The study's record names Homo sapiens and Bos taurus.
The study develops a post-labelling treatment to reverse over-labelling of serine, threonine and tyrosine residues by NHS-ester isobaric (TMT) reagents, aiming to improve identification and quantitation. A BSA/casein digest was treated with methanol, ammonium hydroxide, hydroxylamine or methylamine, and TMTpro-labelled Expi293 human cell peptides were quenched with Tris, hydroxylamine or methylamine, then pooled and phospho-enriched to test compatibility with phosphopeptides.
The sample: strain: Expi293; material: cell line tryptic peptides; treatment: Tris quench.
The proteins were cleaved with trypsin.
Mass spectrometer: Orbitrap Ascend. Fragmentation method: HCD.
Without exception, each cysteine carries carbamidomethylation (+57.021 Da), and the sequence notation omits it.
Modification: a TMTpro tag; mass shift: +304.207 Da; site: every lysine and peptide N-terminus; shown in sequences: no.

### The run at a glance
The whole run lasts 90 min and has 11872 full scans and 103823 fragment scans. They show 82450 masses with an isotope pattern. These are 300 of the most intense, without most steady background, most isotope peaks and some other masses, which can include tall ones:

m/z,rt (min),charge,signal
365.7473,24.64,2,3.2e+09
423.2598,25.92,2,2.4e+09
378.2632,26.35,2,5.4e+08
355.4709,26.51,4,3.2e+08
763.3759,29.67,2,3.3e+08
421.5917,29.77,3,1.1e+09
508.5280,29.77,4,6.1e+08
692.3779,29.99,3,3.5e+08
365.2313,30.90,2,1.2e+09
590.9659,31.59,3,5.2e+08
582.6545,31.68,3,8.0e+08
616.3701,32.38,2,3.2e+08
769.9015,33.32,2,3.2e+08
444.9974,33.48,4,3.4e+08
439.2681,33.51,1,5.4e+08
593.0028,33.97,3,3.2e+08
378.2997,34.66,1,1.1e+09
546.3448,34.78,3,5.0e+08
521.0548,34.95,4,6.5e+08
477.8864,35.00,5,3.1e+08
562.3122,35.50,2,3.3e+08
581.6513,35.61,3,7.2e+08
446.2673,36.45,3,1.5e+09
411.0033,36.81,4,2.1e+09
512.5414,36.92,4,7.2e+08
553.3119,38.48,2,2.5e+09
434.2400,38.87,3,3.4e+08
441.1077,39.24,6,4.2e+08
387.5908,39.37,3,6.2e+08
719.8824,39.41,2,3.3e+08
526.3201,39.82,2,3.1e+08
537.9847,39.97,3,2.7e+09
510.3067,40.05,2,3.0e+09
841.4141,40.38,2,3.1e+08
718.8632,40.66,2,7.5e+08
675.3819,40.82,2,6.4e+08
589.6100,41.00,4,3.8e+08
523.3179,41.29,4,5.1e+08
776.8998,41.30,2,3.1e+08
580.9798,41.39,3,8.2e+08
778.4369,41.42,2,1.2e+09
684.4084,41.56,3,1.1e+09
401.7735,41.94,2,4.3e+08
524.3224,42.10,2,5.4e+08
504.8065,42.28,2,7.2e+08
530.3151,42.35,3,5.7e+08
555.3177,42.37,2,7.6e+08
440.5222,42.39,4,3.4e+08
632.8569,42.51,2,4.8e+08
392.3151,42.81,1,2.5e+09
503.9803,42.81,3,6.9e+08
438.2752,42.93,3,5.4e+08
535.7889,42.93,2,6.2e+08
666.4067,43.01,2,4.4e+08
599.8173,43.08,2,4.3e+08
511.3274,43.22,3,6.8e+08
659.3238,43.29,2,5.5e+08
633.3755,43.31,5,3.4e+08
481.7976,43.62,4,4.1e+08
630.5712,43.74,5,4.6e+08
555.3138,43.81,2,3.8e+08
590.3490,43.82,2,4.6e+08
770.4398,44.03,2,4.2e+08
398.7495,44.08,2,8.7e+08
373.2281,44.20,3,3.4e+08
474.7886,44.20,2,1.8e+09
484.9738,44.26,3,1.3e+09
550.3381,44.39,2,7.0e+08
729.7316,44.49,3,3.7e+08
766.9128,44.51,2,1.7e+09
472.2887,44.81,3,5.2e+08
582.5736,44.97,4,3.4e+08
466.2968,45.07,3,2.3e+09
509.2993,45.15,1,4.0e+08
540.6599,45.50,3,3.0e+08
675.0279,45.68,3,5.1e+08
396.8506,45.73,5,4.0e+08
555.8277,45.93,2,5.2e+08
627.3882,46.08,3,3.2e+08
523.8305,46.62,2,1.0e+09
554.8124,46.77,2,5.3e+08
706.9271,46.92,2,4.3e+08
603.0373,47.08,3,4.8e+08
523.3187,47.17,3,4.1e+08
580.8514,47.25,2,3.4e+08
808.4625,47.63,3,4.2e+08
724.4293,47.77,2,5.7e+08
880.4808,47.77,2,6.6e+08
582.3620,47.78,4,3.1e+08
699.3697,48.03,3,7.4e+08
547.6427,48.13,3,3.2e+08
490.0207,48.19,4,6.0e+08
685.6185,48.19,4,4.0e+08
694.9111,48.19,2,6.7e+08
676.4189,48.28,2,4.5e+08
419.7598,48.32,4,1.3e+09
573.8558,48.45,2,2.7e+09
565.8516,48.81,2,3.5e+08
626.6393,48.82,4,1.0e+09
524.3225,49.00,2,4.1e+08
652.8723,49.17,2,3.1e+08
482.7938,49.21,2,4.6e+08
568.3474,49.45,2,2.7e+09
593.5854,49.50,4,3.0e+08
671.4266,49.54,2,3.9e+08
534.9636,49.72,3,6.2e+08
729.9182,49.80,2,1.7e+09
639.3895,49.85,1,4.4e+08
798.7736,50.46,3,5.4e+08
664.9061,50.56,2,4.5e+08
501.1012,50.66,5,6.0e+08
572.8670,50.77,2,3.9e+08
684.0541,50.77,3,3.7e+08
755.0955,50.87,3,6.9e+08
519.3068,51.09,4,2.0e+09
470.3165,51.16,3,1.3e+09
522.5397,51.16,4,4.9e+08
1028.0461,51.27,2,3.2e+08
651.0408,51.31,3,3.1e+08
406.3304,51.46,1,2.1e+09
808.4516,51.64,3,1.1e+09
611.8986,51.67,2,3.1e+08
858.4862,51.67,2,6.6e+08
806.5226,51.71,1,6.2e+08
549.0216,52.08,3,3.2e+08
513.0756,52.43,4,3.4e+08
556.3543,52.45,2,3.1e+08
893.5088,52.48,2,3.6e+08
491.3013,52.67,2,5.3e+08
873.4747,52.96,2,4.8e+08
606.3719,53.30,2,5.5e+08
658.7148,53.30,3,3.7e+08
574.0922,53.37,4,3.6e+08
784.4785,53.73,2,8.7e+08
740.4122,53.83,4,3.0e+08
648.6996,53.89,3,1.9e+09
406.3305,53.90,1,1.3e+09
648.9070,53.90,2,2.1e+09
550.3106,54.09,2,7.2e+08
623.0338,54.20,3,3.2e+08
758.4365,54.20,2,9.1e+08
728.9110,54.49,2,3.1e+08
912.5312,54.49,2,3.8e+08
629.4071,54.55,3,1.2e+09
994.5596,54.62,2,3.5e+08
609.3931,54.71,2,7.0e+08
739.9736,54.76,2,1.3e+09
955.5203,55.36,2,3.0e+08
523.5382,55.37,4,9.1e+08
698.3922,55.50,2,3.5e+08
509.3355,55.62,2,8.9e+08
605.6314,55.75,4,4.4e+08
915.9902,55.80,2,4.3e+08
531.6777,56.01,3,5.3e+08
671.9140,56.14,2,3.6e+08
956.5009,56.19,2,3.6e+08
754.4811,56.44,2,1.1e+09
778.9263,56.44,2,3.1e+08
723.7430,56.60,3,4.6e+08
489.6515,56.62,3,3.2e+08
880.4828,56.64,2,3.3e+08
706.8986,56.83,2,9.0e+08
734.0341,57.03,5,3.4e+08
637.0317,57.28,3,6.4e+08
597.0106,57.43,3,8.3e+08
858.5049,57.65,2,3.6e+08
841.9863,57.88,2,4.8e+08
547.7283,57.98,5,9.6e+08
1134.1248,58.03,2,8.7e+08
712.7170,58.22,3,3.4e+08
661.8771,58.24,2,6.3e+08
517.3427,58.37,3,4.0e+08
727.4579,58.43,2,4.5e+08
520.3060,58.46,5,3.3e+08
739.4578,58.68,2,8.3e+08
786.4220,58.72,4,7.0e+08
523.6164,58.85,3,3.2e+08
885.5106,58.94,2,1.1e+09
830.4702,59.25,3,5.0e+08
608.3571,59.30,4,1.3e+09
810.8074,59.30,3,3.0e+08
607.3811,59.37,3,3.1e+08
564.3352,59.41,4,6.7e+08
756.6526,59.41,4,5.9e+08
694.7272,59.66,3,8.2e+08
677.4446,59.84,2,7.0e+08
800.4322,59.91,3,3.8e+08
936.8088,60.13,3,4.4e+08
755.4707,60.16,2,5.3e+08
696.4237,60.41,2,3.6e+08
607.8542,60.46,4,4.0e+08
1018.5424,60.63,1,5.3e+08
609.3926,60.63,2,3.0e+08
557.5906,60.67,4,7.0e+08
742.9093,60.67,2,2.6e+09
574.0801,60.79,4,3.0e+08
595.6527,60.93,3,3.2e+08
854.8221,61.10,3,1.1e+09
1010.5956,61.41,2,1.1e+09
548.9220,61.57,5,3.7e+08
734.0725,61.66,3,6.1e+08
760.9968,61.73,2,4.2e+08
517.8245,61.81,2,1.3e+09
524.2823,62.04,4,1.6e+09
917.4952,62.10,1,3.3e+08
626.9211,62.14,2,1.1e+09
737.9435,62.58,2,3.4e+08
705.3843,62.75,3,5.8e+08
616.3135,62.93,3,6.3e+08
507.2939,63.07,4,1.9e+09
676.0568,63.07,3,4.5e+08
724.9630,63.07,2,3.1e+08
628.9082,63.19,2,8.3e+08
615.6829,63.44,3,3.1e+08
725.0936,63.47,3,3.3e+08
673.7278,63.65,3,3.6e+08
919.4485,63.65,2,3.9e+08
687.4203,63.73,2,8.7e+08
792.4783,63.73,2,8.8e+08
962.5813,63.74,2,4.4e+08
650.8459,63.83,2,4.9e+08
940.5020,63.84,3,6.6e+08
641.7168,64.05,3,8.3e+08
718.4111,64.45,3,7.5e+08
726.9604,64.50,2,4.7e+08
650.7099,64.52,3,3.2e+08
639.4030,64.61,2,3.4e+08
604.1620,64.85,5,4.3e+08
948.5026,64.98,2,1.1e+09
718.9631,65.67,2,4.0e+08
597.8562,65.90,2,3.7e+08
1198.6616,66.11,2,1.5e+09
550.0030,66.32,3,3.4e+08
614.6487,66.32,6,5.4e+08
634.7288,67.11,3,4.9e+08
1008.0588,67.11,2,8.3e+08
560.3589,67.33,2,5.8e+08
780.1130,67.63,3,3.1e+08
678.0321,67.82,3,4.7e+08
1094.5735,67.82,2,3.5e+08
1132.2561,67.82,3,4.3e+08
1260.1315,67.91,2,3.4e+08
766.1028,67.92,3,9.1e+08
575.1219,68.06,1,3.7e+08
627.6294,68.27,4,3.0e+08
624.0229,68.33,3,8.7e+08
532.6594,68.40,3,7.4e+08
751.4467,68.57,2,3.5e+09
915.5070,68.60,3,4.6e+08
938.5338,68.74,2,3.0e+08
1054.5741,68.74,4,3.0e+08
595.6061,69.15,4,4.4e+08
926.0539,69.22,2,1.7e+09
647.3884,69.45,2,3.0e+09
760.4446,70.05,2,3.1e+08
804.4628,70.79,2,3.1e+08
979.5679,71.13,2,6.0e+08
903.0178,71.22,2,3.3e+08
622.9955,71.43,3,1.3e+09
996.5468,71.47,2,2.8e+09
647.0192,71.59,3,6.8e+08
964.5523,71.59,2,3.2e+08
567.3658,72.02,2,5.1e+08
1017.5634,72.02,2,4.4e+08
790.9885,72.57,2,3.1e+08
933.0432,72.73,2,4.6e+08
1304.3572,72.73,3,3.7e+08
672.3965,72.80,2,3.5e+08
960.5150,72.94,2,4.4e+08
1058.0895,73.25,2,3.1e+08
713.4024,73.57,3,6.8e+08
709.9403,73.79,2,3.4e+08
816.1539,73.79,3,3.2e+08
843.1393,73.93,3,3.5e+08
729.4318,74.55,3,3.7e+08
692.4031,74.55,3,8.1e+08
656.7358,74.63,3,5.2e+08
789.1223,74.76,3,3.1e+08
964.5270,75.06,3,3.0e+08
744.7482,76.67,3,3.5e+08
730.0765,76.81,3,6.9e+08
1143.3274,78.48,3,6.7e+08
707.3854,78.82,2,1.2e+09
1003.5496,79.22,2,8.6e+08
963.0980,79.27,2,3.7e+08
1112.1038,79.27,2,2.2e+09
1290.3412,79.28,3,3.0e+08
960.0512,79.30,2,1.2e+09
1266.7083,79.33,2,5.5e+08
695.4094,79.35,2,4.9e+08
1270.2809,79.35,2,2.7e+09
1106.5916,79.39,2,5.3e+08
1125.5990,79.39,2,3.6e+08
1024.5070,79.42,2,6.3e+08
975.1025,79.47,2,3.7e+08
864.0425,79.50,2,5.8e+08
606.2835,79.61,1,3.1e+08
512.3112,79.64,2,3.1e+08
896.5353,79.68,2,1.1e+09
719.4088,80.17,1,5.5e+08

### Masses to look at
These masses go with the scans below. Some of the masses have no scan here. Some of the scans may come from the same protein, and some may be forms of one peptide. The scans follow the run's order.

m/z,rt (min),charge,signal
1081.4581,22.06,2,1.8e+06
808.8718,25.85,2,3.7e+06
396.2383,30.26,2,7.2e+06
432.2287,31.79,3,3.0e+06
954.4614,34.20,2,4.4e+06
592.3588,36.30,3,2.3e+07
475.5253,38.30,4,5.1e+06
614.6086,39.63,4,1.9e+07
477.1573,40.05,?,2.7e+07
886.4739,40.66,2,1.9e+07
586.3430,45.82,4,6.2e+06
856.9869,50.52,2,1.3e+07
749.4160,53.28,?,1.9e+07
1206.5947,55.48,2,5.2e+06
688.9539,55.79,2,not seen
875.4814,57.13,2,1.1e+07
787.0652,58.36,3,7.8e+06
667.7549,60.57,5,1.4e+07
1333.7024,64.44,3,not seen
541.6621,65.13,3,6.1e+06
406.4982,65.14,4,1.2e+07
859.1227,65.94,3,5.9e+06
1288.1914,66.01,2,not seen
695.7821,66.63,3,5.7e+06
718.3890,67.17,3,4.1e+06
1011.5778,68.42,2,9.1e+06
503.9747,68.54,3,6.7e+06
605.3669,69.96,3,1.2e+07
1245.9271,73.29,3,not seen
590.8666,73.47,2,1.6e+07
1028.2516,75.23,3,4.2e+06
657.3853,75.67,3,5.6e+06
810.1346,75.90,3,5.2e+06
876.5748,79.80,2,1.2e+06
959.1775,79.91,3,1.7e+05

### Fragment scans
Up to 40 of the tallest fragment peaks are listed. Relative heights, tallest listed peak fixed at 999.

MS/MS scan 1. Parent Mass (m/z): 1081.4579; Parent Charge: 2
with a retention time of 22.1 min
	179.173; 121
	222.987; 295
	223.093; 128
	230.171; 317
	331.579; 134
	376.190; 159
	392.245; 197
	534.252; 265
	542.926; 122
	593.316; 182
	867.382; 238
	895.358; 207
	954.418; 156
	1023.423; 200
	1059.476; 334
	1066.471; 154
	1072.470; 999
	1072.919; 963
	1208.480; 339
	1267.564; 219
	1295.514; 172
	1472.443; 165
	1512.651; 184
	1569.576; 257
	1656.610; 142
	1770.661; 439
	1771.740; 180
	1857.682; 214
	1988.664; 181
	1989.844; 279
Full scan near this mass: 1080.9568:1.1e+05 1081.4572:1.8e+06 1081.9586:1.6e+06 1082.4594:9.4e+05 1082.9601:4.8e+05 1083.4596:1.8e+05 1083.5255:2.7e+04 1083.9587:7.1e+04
Assignments:
* 376.190 = y4
* 392.245 = b1
* 534.252 = y6
* 593.316 = b4
* 867.382 = b7
* 895.358 = y9
* 954.418 = b8
* 1023.423 = y11
* 1072.470 = precursor-H2O(2+)
* 1208.480 = y14
* 1267.564 = b13
* 1295.514 = y15
* 1569.576 = y18
* 1656.610 = y19
* 1770.661 = y21
Potential peptides:
* SGGSGGCSGAGGASNCGTGSGR (prob. 0.90)

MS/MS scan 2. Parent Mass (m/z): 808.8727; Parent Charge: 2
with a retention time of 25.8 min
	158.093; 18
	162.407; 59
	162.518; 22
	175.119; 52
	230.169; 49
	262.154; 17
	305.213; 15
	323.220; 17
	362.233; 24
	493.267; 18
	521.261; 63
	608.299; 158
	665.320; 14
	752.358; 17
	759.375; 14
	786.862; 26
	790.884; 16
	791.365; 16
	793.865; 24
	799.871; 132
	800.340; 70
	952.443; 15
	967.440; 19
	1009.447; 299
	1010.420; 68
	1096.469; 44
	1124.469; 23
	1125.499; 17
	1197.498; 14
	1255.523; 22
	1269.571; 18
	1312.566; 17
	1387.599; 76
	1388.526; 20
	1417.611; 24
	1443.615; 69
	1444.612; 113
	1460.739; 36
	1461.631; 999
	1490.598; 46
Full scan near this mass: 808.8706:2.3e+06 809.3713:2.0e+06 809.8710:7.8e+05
Assignments:
* 158.093 = y1-NH3
* 175.119 = y1
* 262.154 = y2
* 305.213 = intact tag
* 362.233 = b1
* 493.267 = b2
* 521.261 = y5
* 608.299 = b3
* 665.320 = b4
* 752.358 = b5
* 799.871 = precursor-H2O(2+)
* 952.443 = y9
* 967.440 = b7
* 1009.447 = y10
* 1096.469 = b8
* 1124.469 = y11
* 1255.523 = y12
Potential peptides:
* GMDGSTNETASSR (prob. 0.99)

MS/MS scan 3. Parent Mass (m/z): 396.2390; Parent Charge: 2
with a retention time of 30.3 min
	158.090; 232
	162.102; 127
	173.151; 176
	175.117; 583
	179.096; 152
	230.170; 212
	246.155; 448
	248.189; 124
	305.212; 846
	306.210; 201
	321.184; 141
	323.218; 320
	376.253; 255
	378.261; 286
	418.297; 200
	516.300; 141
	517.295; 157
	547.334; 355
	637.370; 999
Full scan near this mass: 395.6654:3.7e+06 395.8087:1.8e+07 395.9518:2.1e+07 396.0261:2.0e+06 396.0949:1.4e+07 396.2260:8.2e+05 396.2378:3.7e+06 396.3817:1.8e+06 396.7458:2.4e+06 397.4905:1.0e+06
Assignments: nothing assigned
Potential peptides: unidentified

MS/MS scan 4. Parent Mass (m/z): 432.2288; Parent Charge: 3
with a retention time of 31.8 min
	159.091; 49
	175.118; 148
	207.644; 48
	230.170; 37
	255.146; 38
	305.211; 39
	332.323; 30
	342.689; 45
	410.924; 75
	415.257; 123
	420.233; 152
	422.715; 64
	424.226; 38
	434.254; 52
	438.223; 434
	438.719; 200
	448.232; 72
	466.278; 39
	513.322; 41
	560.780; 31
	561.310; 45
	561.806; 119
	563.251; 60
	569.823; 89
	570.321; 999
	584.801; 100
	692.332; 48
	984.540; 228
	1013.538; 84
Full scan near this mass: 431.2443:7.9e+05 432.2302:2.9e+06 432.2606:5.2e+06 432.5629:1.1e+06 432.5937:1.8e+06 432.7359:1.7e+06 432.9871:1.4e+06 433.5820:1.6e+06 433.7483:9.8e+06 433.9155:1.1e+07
Assignments:
* 159.091 = immonium W
* 175.118 = y1
* 305.211 = intact tag
* 420.233 = b1
* 424.226 = b5(2+)
* 438.223 = y7(2+)
* 448.232 = y3
* 560.780 = b7(2+)
* 563.251 = y4
Potential peptides:
* DGRVDSWR (prob. 0.95)

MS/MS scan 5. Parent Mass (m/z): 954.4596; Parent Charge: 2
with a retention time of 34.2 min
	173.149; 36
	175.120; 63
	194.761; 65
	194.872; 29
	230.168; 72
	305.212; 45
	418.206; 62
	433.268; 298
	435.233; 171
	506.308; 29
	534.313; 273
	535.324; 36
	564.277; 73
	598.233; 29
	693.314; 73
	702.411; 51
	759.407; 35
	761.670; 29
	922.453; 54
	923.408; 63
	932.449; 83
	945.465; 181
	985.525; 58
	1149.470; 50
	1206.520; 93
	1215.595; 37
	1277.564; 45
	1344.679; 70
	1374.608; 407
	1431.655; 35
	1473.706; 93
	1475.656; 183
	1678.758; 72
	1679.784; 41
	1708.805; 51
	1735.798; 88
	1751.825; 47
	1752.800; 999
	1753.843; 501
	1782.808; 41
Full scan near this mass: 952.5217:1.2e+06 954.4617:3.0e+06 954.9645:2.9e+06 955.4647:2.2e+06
Assignments:
* 175.120 = y1
* 305.212 = intact tag
* 418.206 = y3-NH3
* 433.268 = b1
* 435.233 = y3
* 534.313 = b2
* 564.277 = y4
* 693.314 = y5
* 702.411 = b4
* 923.408 = y7
* 945.465 = precursor-H2O(2+)
* 985.525 = b7
* 1206.520 = y10
* 1215.595 = b9
* 1277.564 = y11
* 1344.679 = b10
* 1374.608 = y12
* 1473.706 = b11
* 1475.656 = y13
Potential peptides:
* QTPAGPETEEEPYR (prob. 0.99)

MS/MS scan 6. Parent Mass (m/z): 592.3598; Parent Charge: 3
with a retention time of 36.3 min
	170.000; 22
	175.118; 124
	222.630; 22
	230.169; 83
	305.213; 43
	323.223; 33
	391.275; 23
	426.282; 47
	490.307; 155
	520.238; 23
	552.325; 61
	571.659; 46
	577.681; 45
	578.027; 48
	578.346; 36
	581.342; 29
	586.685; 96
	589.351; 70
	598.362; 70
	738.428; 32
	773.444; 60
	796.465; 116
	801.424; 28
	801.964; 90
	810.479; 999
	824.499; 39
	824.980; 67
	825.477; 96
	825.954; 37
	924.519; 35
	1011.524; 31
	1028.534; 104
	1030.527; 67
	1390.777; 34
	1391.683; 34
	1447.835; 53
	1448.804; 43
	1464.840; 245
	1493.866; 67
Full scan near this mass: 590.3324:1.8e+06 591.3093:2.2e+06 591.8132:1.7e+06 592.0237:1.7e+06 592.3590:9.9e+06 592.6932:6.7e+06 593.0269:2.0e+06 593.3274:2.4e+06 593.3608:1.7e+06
Assignments:
* 175.118 = y1
* 305.213 = intact tag
* 426.282 = b2(2+)
* 490.307 = b3(2+)
* 581.342 = y5-NH3
* 586.685 = precursor-NH3(3+)
* 589.351 = b5(2+)
* 598.362 = y5
* 796.465 = y7
* 924.519 = y8
Potential peptides:
* NKQPTPVNIR (prob. 0.90)

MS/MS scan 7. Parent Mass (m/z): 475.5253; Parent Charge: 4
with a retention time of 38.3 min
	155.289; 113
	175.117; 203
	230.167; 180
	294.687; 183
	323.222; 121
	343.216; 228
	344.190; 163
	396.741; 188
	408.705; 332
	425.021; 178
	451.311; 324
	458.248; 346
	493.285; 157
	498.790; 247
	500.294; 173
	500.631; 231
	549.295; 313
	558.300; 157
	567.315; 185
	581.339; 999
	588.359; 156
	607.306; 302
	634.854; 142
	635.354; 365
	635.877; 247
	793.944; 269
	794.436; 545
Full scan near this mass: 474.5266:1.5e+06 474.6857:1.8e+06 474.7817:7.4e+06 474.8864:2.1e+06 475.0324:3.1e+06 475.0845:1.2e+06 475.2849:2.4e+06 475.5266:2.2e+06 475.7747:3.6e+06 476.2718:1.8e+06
Assignments:
* 294.687 = y2(2+)
* 343.216 = y3(2+)
* 344.190 = b4(2+)
* 408.705 = b5(2+)
* 451.311 = y1
* 458.248 = b6(2+)
* 493.285 = b2
* 549.295 = b8-H2O(2+)
* 558.300 = b8(2+)
Potential peptides:
* TSHGEVISVPHK (prob. 0.99)

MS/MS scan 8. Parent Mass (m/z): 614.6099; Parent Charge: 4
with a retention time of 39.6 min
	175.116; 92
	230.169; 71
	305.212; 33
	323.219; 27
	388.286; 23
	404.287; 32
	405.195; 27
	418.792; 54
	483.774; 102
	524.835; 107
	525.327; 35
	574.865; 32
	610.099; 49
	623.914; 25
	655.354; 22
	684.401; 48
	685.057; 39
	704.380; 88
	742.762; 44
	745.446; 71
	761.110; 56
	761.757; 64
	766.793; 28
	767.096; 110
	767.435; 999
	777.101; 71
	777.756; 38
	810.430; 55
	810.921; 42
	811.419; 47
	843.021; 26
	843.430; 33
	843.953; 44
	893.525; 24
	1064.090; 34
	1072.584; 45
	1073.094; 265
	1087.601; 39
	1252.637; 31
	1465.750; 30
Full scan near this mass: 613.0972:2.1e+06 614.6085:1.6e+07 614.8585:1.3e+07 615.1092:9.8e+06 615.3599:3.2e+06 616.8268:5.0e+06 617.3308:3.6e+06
Assignments:
* 175.116 = y1
* 305.212 = intact tag
* 404.287 = b1
* 418.792 = b2(2+)
* 483.774 = y5(2+)
* 524.835 = b4(2+)
* 623.914 = b6(2+)
* 704.380 = y9(2+)
* 745.446 = b8(2+)
* 761.110 = b12(3+)
* 810.430 = y11(2+)
Potential peptides:
* VKPDVVQDKETER (prob. 0.99)

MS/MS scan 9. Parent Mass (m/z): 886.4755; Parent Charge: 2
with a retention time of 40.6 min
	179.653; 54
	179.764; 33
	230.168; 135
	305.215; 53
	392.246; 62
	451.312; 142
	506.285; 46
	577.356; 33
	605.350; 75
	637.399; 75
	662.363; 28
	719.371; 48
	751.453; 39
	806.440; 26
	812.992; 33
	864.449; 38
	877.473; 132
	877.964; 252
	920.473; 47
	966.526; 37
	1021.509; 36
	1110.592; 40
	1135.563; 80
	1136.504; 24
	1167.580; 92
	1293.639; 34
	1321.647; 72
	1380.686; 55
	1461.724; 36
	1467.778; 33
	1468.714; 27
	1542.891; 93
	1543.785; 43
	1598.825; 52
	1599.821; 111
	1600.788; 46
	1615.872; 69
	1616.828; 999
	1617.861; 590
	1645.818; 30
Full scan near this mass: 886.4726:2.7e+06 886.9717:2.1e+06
Assignments:
* 305.215 = intact tag
* 392.246 = b1
* 451.312 = y1
* 506.285 = b3
* 605.350 = b4
* 637.399 = y2
* 662.363 = y10(2+)
* 751.453 = y3
* 806.440 = b7
* 877.473 = precursor-H2O(2+)
* 877.964 = precursor-NH3(2+)
* 920.473 = b8
* 966.526 = y5
* 1021.509 = b9
* 1110.592 = y7
* 1135.563 = b10
* 1321.647 = b11
Potential peptides:
* SGGVGGSNTNWK (prob. 0.99)

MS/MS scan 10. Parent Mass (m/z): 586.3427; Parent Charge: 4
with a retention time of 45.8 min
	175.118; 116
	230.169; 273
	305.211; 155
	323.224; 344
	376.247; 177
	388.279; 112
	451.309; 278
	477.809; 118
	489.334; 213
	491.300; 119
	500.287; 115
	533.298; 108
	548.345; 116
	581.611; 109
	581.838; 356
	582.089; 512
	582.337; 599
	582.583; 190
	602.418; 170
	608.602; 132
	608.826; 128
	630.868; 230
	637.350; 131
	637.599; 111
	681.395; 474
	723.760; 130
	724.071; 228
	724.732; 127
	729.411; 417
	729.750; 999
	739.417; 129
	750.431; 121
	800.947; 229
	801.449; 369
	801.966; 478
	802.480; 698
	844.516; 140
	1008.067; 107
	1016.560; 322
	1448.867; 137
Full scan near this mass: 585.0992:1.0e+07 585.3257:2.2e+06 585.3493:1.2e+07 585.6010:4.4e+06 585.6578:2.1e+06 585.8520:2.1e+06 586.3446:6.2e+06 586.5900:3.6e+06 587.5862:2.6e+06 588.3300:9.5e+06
Assignments:
* 305.211 = intact tag
* 376.247 = b1
* 489.334 = b2
* 500.287 = y7(3+)
* 533.298 = b7-NH3(2+)
* 581.838 = precursor-H2O(4+)
* 582.089 = precursor-NH3(4+)
* 582.337 = precursor-NH3(4+) 13C
* 582.583 = precursor-NH3(4+) 13C2
* 602.418 = b3
* 630.868 = y5(2+)
* 681.395 = y6(2+)
* 844.516 = b5
Potential peptides:
* AILQNHTDFKDK (prob. 0.99)

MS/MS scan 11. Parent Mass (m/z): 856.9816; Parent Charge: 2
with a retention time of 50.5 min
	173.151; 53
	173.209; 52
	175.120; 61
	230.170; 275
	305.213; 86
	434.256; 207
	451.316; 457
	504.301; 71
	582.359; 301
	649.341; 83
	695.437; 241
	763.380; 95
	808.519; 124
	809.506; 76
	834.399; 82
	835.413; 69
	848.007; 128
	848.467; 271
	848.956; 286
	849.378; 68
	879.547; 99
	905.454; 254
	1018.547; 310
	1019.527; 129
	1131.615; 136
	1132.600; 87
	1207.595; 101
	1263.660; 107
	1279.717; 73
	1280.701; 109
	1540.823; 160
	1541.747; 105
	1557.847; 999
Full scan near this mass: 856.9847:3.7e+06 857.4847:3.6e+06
Assignments:
* 305.213 = intact tag
* 434.256 = b1
* 451.316 = y1
* 582.359 = y2
* 649.341 = b3
* 695.437 = y3
* 763.380 = b4
* 808.519 = y4
* 848.467 = precursor-NH3(2+)
* 879.547 = y5
* 905.454 = b6
* 1018.547 = b7
* 1131.615 = b8
* 1279.717 = y9
Potential peptides:
* ETNNAAIIMK (prob. 0.90)

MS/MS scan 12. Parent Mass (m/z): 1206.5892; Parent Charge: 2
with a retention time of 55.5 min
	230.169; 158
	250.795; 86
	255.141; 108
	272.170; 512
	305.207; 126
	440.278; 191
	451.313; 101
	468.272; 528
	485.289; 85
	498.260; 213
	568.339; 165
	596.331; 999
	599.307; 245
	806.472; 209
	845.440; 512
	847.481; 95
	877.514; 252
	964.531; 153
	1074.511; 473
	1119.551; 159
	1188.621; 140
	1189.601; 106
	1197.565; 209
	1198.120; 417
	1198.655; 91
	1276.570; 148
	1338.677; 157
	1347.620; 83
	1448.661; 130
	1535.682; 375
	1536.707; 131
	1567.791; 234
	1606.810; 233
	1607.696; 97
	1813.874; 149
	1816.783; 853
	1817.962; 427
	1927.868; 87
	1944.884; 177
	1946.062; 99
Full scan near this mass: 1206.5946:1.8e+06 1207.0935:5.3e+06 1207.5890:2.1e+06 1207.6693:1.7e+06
Assignments:
* 255.141 = y2-NH3
* 272.170 = y2
* 440.278 = a1
* 468.272 = b1
* 498.260 = y4
* 568.339 = a2
* 596.331 = b2
* 599.307 = y5
* 806.472 = b4
* 845.440 = y7
* 877.514 = b5
* 964.531 = b6
* 1074.511 = y9
* 1276.570 = y11
* 1338.677 = b10
* 1347.620 = y12
* 1448.661 = y13
* 1535.682 = y14
* 1813.874 = b14
* 1927.868 = y18-NH3
* 1944.884 = y18
Potential peptides:
* YQPLASTASDNDFVTPEPR (prob. 0.99)

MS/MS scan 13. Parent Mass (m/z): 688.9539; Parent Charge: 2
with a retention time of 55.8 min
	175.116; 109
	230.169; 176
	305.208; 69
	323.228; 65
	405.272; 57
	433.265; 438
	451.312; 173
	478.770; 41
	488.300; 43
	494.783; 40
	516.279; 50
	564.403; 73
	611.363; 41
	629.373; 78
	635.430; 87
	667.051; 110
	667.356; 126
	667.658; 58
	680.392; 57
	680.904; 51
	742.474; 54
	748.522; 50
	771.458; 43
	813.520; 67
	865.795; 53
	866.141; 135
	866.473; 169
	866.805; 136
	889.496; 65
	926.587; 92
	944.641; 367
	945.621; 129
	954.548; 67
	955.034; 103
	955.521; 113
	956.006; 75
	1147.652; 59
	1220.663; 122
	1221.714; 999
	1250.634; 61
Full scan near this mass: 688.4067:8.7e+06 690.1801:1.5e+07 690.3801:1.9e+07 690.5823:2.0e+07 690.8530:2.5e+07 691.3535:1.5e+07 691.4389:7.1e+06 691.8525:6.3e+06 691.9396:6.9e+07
Assignments:
* 405.272 = a1
* 433.265 = b1
* 451.312 = y1
* 564.403 = y2
* 635.430 = y3
* 742.474 = b4
* 748.522 = y4
* 813.520 = b5
* 926.587 = b6
* 944.641 = y6
Potential peptides:
* QPVLAIK (prob. 0.98)

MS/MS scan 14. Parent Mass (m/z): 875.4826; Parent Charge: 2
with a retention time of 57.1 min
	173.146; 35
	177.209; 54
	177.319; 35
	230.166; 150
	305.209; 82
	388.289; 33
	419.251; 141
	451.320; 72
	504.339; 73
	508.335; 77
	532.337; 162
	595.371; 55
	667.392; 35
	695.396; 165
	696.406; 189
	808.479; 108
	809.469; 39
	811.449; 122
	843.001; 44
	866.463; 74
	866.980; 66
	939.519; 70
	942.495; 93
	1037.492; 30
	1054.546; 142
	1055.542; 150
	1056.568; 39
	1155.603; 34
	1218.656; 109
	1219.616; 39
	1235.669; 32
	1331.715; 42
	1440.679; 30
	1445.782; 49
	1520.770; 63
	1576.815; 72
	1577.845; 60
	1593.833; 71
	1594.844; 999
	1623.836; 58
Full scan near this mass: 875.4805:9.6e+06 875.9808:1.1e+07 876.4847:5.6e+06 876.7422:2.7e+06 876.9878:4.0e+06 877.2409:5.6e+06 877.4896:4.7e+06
Assignments:
* 419.251 = b1
* 451.320 = y1
* 504.339 = a2
* 508.335 = y2
* 532.337 = b2
* 595.371 = y3
* 667.392 = a3
* 695.396 = b3
* 696.406 = y4
* 808.479 = b4
* 811.449 = y5
* 866.463 = precursor-H2O(2+)
* 866.980 = precursor-NH3(2+)
* 939.519 = b5
* 942.495 = y6
* 1054.546 = b6
* 1055.542 = b6 13C
* 1155.603 = b7
* 1218.656 = y8
* 1331.715 = y9
Potential peptides:
* NIYLMDTSGK (prob. 0.99)

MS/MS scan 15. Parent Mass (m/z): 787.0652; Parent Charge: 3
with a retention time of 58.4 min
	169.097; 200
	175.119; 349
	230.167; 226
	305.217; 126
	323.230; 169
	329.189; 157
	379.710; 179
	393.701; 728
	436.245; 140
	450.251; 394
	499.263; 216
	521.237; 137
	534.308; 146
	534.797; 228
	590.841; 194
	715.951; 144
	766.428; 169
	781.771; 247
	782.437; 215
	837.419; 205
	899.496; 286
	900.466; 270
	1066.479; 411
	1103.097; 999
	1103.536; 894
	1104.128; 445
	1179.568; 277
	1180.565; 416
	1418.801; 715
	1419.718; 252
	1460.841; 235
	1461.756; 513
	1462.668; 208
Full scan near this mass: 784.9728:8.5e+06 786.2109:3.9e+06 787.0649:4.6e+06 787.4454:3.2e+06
Assignments:
* 175.119 = y1
* 305.217 = intact tag
* 329.189 = b3(2+)
* 393.701 = b4(2+)
* 450.251 = b5(2+)
* 521.237 = y5
* 534.308 = b7(2+)
* 590.841 = b8(2+)
* 899.496 = b5
* 1066.479 = y10
* 1179.568 = y11
Potential peptides:
* HSQELPAILDDTTLSGSDR (prob. 0.90)

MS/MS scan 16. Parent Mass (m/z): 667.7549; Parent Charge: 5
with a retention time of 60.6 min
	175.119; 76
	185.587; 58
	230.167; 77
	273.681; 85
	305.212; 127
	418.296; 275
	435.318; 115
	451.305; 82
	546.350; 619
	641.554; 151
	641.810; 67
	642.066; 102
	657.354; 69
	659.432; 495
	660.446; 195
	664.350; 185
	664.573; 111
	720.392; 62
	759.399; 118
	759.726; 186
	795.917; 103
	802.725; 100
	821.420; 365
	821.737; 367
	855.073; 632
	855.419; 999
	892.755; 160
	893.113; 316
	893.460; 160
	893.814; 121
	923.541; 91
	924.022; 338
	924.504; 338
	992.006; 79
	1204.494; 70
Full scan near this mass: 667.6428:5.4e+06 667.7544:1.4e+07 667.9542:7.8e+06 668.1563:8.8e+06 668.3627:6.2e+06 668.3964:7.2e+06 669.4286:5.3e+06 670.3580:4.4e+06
Assignments:
* 175.119 = y1
* 305.212 = intact tag
* 418.296 = b1
* 546.350 = b2
* 659.432 = b3
* 664.350 = precursor-NH3(5+)
* 759.399 = y15(3+)
* 821.420 = y10(2+)
* 855.073 = y18(3+)
* 992.006 = y13(2+)
Potential peptides:
* LQLLTGEHRPEDEEELEKELYR (prob. 0.90)

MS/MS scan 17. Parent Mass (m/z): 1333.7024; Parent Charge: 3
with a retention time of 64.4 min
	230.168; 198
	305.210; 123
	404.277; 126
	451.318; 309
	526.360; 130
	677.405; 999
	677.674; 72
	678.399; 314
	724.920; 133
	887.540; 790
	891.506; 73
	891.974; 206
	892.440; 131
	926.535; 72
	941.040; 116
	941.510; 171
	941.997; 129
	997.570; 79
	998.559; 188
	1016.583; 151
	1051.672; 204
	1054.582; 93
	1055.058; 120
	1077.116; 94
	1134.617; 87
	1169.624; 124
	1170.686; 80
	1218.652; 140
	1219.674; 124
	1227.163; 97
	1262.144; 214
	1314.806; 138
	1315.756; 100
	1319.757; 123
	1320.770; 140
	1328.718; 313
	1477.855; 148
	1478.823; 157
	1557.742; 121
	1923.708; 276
Assignments:
* 404.277 = b1
* 451.318 = y1
* 677.405 = y3
* 724.920 = b10(2+)
* 887.540 = y5
* 941.040 = b14(2+)
* 997.570 = b15(2+)
* 1016.583 = y6
* 1051.672 = b5
* 1054.582 = b16(2+)
* 1319.757 = y9
* 1320.770 = y9 13C
Potential peptides:
* VGGTKPAGGDFGEVLNSAANASATTTEPLPEK (prob. 0.90)

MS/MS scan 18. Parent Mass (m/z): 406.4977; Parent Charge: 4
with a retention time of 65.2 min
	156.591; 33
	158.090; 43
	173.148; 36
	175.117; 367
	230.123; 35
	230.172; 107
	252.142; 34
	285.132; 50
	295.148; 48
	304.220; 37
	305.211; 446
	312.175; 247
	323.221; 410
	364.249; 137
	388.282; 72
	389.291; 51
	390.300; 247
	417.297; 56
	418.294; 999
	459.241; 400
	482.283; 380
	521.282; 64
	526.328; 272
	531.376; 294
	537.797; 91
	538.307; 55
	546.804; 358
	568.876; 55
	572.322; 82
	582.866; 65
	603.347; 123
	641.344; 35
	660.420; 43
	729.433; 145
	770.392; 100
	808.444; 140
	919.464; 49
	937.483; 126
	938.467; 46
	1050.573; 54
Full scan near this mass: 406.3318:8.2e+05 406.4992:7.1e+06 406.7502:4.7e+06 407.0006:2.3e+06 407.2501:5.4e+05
Assignments:
* 156.591 = y2(2+)
* 158.090 = y1-NH3
* 175.117 = y1
* 295.148 = y2-NH3
* 305.211 = intact tag
* 312.175 = y2
* 390.300 = a1
* 418.294 = b1
* 482.283 = y8(2+)
* 531.376 = b2
* 537.797 = y9-H2O(2+)
* 546.804 = y9(2+)
* 603.347 = y10(2+)
* 660.420 = b3
Potential peptides:
* LIEPLTNLIHR (prob. 0.98)

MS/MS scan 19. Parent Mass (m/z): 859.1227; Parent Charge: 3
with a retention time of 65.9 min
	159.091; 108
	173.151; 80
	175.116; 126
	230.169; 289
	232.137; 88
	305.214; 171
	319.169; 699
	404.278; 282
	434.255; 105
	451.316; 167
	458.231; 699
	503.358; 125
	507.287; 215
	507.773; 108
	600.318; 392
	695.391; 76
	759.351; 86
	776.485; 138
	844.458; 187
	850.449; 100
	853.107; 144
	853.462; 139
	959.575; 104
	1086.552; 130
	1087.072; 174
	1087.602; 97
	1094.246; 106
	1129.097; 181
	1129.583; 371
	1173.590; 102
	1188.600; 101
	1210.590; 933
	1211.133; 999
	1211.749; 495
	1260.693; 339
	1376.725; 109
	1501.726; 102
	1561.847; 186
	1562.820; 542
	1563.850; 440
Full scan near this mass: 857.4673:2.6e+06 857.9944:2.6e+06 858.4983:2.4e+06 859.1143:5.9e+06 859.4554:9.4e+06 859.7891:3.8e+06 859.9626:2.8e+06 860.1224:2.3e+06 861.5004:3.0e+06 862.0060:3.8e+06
Assignments:
* 159.091 = immonium W
* 175.116 = y1
* 305.214 = intact tag
* 319.169 = y3
* 404.278 = b1
* 503.358 = b2
* 507.287 = y6(2+)
* 600.318 = y8(2+)
* 776.485 = b5
* 853.107 = precursor-H2O(3+)
* 853.462 = precursor-NH3(3+)
* 1086.552 = y17(2+)
* 1129.097 = b15(2+)
* 1376.725 = b10
* 1562.820 = b12
Potential peptides:
* VVTATLWGEDADKFDGSR (prob. 0.90)

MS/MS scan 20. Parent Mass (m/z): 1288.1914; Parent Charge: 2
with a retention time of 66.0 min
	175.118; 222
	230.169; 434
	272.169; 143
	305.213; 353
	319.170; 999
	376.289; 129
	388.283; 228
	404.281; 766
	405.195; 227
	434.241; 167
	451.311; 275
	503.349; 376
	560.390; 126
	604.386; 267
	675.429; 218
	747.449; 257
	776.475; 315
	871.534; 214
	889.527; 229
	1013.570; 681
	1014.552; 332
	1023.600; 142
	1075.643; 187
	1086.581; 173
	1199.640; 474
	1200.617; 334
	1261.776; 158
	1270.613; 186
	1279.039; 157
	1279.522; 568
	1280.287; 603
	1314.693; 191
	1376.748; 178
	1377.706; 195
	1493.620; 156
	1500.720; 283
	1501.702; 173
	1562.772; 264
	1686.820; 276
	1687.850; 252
Same neutral mass as scan 19, in a different charge state and at about the same time. Shared peaks include scan 19's b1, b2, b5, b10, y1 and y3.
Assignments:
* 175.118 = y1
* 305.213 = intact tag
* 319.170 = y3
* 376.289 = a1
* 404.281 = b1
* 503.349 = b2
* 675.429 = b4
* 776.475 = b5
* 1013.570 = y6
* 1075.643 = b7
* 1199.640 = y8
* 1376.748 = b10
* 1500.720 = y11
* 1562.772 = b12
* 1686.820 = y12
Potential peptides:
* VVTATLWGEDADKFDGSR (prob. 0.90)

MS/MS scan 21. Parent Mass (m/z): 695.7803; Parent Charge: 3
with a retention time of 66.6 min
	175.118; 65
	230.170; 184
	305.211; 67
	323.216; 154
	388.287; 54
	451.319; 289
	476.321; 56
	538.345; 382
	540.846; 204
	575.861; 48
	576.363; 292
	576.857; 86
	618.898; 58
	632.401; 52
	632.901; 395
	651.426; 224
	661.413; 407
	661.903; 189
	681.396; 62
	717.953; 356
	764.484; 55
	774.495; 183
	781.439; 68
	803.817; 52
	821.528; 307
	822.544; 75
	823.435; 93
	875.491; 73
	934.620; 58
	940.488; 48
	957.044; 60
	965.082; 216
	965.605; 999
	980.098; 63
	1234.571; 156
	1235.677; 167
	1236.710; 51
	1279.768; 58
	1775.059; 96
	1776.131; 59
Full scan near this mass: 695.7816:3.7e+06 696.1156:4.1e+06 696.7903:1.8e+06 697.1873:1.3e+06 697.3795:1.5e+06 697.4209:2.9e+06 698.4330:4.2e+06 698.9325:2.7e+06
Assignments:
* 305.211 = intact tag
* 451.319 = y1
* 476.321 = b3(2+)
* 538.345 = y2
* 540.846 = b4(2+)
* 576.363 = b5(2+)
* 632.901 = b6(2+)
* 651.426 = y3
* 661.413 = b7(2+)
* 717.953 = b8(2+)
* 774.495 = b9(2+)
* 821.528 = y5
* 934.620 = y6
Potential peptides:
* KITEAIGIISK (prob. 0.99)

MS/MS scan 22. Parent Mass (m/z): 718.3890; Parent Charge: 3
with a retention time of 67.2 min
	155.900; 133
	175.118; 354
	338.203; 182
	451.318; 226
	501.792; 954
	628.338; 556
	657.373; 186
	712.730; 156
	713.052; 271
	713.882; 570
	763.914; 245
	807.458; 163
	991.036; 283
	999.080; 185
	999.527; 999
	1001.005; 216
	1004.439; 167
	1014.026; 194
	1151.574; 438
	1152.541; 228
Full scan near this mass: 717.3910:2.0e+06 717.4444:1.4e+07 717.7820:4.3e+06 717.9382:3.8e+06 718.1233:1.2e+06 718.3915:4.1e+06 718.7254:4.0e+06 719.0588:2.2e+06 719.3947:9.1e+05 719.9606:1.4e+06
Assignments:
* 175.118 = y1
* 338.203 = b3(2+)
* 501.792 = b6(2+)
* 628.338 = y5
* 713.882 = b9(2+)
* 1151.574 = y9
Potential peptides:
* VRDVLDFYNVPIQDR (prob. 0.90)

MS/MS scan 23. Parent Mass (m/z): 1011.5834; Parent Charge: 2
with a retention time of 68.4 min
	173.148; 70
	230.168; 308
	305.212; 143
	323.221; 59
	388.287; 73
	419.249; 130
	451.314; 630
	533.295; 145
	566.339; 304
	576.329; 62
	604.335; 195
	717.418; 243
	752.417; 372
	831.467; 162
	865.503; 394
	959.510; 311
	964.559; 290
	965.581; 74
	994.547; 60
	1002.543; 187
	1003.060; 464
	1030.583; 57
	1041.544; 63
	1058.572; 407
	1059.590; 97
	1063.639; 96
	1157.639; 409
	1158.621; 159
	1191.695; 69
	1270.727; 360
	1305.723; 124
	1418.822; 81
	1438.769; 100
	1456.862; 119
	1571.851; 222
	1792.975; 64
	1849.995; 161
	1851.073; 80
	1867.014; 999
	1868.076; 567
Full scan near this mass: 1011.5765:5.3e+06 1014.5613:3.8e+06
Assignments:
* 305.212 = intact tag
* 419.249 = b1
* 451.314 = y1
* 533.295 = b2
* 566.339 = y2
* 576.329 = a3
* 604.335 = b3
* 717.418 = b4
* 752.417 = y3
* 831.467 = b5
* 865.503 = y4
* 959.510 = b6
* 964.559 = y5
* 1003.060 = precursor-NH3(2+)
* 1030.583 = a7
* 1041.544 = b7-NH3
* 1058.572 = b7
* 1063.639 = y6
* 1157.639 = b8
* 1191.695 = y7
* 1270.727 = b9
* 1305.723 = y8
* 1418.822 = y9
* 1438.769 = b10-H2O
* 1571.851 = b11
Potential peptides:
* NNALNQVVLWDK (prob. 0.90)

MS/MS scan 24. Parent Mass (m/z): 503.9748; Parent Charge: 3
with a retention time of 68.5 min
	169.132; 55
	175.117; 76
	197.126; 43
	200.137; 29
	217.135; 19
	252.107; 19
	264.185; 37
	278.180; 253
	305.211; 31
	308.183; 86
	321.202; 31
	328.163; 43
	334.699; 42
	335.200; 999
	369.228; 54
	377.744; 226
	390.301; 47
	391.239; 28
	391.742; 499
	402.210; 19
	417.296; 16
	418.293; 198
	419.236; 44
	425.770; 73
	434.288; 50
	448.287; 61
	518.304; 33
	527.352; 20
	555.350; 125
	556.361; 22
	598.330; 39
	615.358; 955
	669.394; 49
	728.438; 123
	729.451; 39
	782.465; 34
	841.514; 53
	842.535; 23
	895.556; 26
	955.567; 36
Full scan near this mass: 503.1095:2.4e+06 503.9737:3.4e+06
Assignments:
* 169.132 = int PV-CO
* 175.117 = y1
* 197.126 = int PV
* 252.107 = int HN
* 278.180 = b2(2+)
* 305.211 = intact tag
* 308.183 = y5(2+)
* 328.163 = int PVM
* 335.200 = b3(2+)
* 390.301 = a1
* 391.742 = b4(2+)
* 402.210 = y3-NH3
* 418.293 = b1
* 419.236 = y3
* 448.287 = b5(2+)
* 518.304 = y4
* 527.352 = a2
* 555.350 = b2
* 598.330 = y5-NH3
* 615.358 = y5
* 669.394 = b3
* 728.438 = y6
* 841.514 = y7
* 895.556 = b5
* 955.567 = y8
Potential peptides:
* IHNLIPVMLR (prob. 0.99)

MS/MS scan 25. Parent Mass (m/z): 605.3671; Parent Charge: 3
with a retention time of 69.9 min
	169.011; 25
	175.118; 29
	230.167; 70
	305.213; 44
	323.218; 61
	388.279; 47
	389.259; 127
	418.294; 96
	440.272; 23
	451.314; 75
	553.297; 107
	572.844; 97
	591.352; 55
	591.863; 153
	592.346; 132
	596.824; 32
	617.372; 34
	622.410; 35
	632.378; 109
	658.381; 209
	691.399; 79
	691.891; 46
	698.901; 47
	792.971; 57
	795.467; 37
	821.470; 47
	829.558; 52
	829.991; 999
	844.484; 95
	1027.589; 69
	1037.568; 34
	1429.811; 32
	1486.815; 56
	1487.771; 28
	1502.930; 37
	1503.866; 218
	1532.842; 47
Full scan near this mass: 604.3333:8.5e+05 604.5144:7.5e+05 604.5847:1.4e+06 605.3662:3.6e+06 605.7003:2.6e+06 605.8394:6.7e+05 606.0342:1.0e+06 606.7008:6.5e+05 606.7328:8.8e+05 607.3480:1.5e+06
Assignments:
* 305.213 = intact tag
* 389.259 = y4(2+)
* 418.294 = b1
* 451.314 = y1
* 591.863 = y7(2+)
* 632.378 = b3
* 698.901 = y9(2+)
* 1037.568 = b6
Potential peptides:
* LVDYLEGIRK (prob. 0.90)

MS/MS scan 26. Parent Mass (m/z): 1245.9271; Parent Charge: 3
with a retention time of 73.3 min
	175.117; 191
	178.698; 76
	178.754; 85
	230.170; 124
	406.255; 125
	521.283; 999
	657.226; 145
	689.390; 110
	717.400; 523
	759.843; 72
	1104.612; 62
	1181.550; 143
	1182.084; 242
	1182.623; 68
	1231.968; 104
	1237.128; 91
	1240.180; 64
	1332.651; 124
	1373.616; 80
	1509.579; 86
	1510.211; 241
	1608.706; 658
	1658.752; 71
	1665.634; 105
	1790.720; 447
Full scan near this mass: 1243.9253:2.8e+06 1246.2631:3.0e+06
Assignments:
* 175.117 = y1
* 406.255 = b1
* 521.283 = b2
* 657.226 = int PEEGED
* 717.400 = b4
* 1373.616 = b10
Potential peptides:
* TDPVPEEGEDVAATISATETLSEEEQEELRR picked at isotope +1 (prob. 0.50)
* TDPVPEEGEDVAATISATETLSEEEQ(deam)EELRR (prob. 0.10)

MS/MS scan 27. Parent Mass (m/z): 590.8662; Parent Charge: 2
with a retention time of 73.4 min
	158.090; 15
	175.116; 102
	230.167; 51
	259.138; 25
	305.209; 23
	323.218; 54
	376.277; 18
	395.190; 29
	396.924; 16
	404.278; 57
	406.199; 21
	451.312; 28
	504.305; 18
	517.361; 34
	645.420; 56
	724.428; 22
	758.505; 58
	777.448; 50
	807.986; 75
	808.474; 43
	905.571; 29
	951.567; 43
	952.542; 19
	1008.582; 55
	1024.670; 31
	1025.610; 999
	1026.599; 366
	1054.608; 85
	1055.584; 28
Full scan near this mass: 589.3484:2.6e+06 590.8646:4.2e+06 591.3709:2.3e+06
Assignments:
* 158.090 = y1-NH3
* 175.116 = y1
* 259.138 = y2-NH3
* 305.209 = intact tag
* 376.277 = a1
* 404.278 = b1
* 406.199 = y3-NH3
* 517.361 = b2
* 645.420 = b3
* 758.505 = b4
* 777.448 = y6
* 905.571 = b5
Potential peptides:
* VLQLFTR (prob. 0.99)

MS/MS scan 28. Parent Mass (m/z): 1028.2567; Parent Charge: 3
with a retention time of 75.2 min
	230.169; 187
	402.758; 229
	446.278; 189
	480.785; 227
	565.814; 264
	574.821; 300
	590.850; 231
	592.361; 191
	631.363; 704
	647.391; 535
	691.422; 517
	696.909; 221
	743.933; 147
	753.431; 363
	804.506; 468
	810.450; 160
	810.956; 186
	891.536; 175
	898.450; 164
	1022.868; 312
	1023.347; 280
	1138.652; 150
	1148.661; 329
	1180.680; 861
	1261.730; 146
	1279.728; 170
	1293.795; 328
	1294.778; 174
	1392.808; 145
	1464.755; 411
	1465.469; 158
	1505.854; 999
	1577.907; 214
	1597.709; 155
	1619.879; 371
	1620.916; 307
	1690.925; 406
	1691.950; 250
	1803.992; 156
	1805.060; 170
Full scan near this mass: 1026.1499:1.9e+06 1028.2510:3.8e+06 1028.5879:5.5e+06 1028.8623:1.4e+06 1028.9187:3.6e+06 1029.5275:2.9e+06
Assignments:
* 590.850 = y7(2+)
* 592.361 = b3
* 647.391 = y8(2+)
* 691.422 = b4
* 753.431 = y10(2+)
* 804.506 = b5
* 810.450 = y11(2+)
* 810.956 = y11(2+) 13C
* 891.536 = b6
* 1180.680 = y7
* 1261.730 = b10-H2O
* 1279.728 = b10
* 1293.795 = y8
* 1392.808 = b11
* 1505.854 = y10
* 1577.907 = b13
* 1619.879 = y11
* 1690.925 = y12
* 1803.992 = y13
Potential peptides:
* SLSVLSSSTIIANPDIPEAYKLR (prob. 0.90)

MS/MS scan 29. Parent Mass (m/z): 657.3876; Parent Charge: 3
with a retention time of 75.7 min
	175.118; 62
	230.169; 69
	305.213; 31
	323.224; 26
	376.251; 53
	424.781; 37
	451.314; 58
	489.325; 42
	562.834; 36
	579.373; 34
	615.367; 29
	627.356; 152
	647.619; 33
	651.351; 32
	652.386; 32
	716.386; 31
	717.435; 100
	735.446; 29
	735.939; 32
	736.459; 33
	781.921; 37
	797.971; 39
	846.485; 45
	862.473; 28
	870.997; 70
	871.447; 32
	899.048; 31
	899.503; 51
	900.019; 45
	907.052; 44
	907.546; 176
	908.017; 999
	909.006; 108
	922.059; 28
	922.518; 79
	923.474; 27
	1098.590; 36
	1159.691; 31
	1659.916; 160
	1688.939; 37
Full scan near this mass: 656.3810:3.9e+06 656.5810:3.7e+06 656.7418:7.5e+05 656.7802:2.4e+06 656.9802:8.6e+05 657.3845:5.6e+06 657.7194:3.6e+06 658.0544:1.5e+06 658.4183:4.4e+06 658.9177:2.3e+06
Assignments:
* 175.118 = y1
* 305.213 = intact tag
* 376.251 = b1
* 424.781 = y4(2+)
* 489.325 = b2
* 562.834 = y6(2+)
* 627.356 = y7(2+)
* 717.435 = b4
* 797.971 = y10(2+)
* 846.485 = b5
Potential peptides:
* AIIDEFEQKLR (prob. 0.99)

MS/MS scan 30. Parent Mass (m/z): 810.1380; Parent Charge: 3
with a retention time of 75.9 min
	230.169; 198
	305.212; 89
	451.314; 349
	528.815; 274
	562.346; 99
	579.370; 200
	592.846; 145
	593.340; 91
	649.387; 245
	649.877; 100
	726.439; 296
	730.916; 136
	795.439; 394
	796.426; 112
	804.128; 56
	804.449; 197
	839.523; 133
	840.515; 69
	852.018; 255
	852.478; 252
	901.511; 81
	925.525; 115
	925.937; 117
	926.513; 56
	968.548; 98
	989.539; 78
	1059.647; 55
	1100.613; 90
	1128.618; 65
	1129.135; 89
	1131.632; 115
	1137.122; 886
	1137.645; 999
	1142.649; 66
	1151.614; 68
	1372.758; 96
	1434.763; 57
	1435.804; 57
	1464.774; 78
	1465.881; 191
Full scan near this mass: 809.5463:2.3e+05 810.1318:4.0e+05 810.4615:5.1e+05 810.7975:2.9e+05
Assignments:
* 305.212 = intact tag
* 451.314 = y1
* 528.815 = b4(2+)
* 562.346 = y2-NH3
* 579.370 = y2
* 592.846 = b5(2+)
* 649.387 = b6(2+)
* 726.439 = y3
* 730.916 = b7(2+)
* 795.439 = b8(2+)
* 804.128 = precursor-H2O(3+)
* 804.449 = precursor-NH3(3+)
* 839.523 = y4
* 925.525 = b10(2+)
* 968.548 = y5
* 989.539 = b11(2+)
* 1131.632 = y6
* 1372.758 = y8
Potential peptides:
* GFKDQIYEIFQK (prob. 0.99)

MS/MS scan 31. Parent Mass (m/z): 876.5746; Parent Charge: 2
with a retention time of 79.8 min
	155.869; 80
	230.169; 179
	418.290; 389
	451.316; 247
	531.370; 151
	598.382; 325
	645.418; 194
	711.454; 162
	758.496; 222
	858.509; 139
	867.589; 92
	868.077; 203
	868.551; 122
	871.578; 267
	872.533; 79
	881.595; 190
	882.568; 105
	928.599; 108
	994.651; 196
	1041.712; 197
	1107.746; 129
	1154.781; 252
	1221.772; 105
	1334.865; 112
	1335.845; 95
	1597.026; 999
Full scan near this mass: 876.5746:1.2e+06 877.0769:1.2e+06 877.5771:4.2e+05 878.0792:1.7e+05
Assignments:
* 418.290 = b1
* 451.316 = y1
* 531.370 = b2
* 598.382 = y2
* 645.418 = b3
* 711.454 = y3
* 758.496 = b4
* 867.589 = precursor-H2O(2+)
* 868.077 = precursor-NH3(2+)
* 871.578 = b5
* 881.595 = y5
* 928.599 = b6
* 994.651 = y6
* 1041.712 = b7
* 1107.746 = y7
* 1154.781 = b8
* 1221.772 = y8
* 1334.865 = y9
Potential peptides:
* LLNILGLIFK (prob. 0.99)

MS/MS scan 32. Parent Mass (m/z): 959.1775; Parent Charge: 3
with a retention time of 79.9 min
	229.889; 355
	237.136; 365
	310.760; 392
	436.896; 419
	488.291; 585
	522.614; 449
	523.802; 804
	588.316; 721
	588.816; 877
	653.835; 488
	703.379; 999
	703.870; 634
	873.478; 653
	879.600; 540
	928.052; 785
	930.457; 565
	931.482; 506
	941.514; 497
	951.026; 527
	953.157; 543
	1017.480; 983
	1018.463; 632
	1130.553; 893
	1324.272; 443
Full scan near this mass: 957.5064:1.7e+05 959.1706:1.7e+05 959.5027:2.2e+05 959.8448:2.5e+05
Assignments:
* 930.457 = y9
* 1017.480 = y10
Potential peptides:
* NAVLAAMAEMVLQVLSGDQLEAAAR (prob. 0.60)

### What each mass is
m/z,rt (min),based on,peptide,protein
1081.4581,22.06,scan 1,SGGSGGCSGAGGASNCGTGSGR,SPCS2
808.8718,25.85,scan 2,GMDGSTNETASSR,RRP15
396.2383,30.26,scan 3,unknown,-
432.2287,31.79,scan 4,DGRVDSWR,DNAJC8
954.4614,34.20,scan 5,QTPAGPETEEEPYR,MTX1
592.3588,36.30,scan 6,NKQPTPVNIR,CHTOP
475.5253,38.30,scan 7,TSHGEVISVPHK,MTX1
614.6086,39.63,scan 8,VKPDVVQDKETER,RRP15
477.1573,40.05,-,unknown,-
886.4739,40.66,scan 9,SGGVGGSNTNWK,RPA1
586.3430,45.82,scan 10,AILQNHTDFKDK,CARM1
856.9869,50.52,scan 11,ETNNAAIIMK,GMFB
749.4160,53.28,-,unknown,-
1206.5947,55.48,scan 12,YQPLASTASDNDFVTPEPR,NCAPD2
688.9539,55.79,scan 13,QPVLAIK,RPA1
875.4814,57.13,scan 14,NIYLMDTSGK,RPA1
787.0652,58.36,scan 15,HSQELPAILDDTTLSGSDR,NCAPD2
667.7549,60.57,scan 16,LQLLTGEHRPEDEEELEKELYR,MTX1
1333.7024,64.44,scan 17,VGGTKPAGGDFGEVLNSAANASATTTEPLPEK,TPD52 (or a close relative)
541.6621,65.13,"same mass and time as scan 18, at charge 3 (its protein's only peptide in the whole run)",LIEPLTNLIHR,AP3D1 (rests on one peptide)
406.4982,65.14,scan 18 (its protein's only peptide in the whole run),LIEPLTNLIHR,AP3D1 (rests on one peptide)
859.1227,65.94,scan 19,VVTATLWGEDADKFDGSR,RPA1
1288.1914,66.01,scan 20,VVTATLWGEDADKFDGSR,RPA1
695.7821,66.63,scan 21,KITEAIGIISK,NCAPD2
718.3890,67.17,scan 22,VRDVLDFYNVPIQDR,MRPL50
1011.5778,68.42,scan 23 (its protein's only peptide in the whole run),NNALNQVVLWDK,SPCS3 (rests on one peptide)
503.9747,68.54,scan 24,IHNLIPVMLR,COQ8A
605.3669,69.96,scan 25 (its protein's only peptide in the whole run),LVDYLEGIRK,COA7 (rests on one peptide)
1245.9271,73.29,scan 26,TDPVPEEGEDVAATISATETLSEEEQEELRR picked at isotope +1 (only a guess),"TPD52 (or a close relative), if the peptide is right"
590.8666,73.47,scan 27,VLQLFTR,NCAPD2
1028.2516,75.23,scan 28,SLSVLSSSTIIANPDIPEAYKLR,RPA1
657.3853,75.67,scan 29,AIIDEFEQKLR,NCAPD2
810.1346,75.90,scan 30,GFKDQIYEIFQK,EIF4A2
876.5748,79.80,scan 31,LLNILGLIFK,NCAPD2
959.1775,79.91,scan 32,NAVLAAMAEMVLQVLSGDQLEAAAR (uncertain),"NCAPD2, if the peptide is right"

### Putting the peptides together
- Scans 2 and 8: 2 peptides of RRP15-like protein (RRP15, Q9Y3B9). These scans cover residues 148-160 and 216-228 of its 282 residues.
- Scans 5, 7 and 16: 3 peptides of Metaxin-1 (MTX1, Q13505). These scans cover residues 207-218, 300-321 and 403-416 of its 466 residues.
- Scans 9, 13, 14, 19, 20 and 28: 5 peptides of Replication protein A 70 kDa DNA-binding subunit (RPA1, P27694). These scans cover residues 345-379, 390-412 and 432-443 of its 616 residues.
- Scans 12, 15, 21, 27, 29 and 31: 6 peptides of Condensin complex subunit 1 (NCAPD2, Q15021). These scans cover residues 92-110, 384-390, 562-571, 633-643, 1280-1290 and 1325-1343 of its 1401 residues. Scan 32 may belong here too.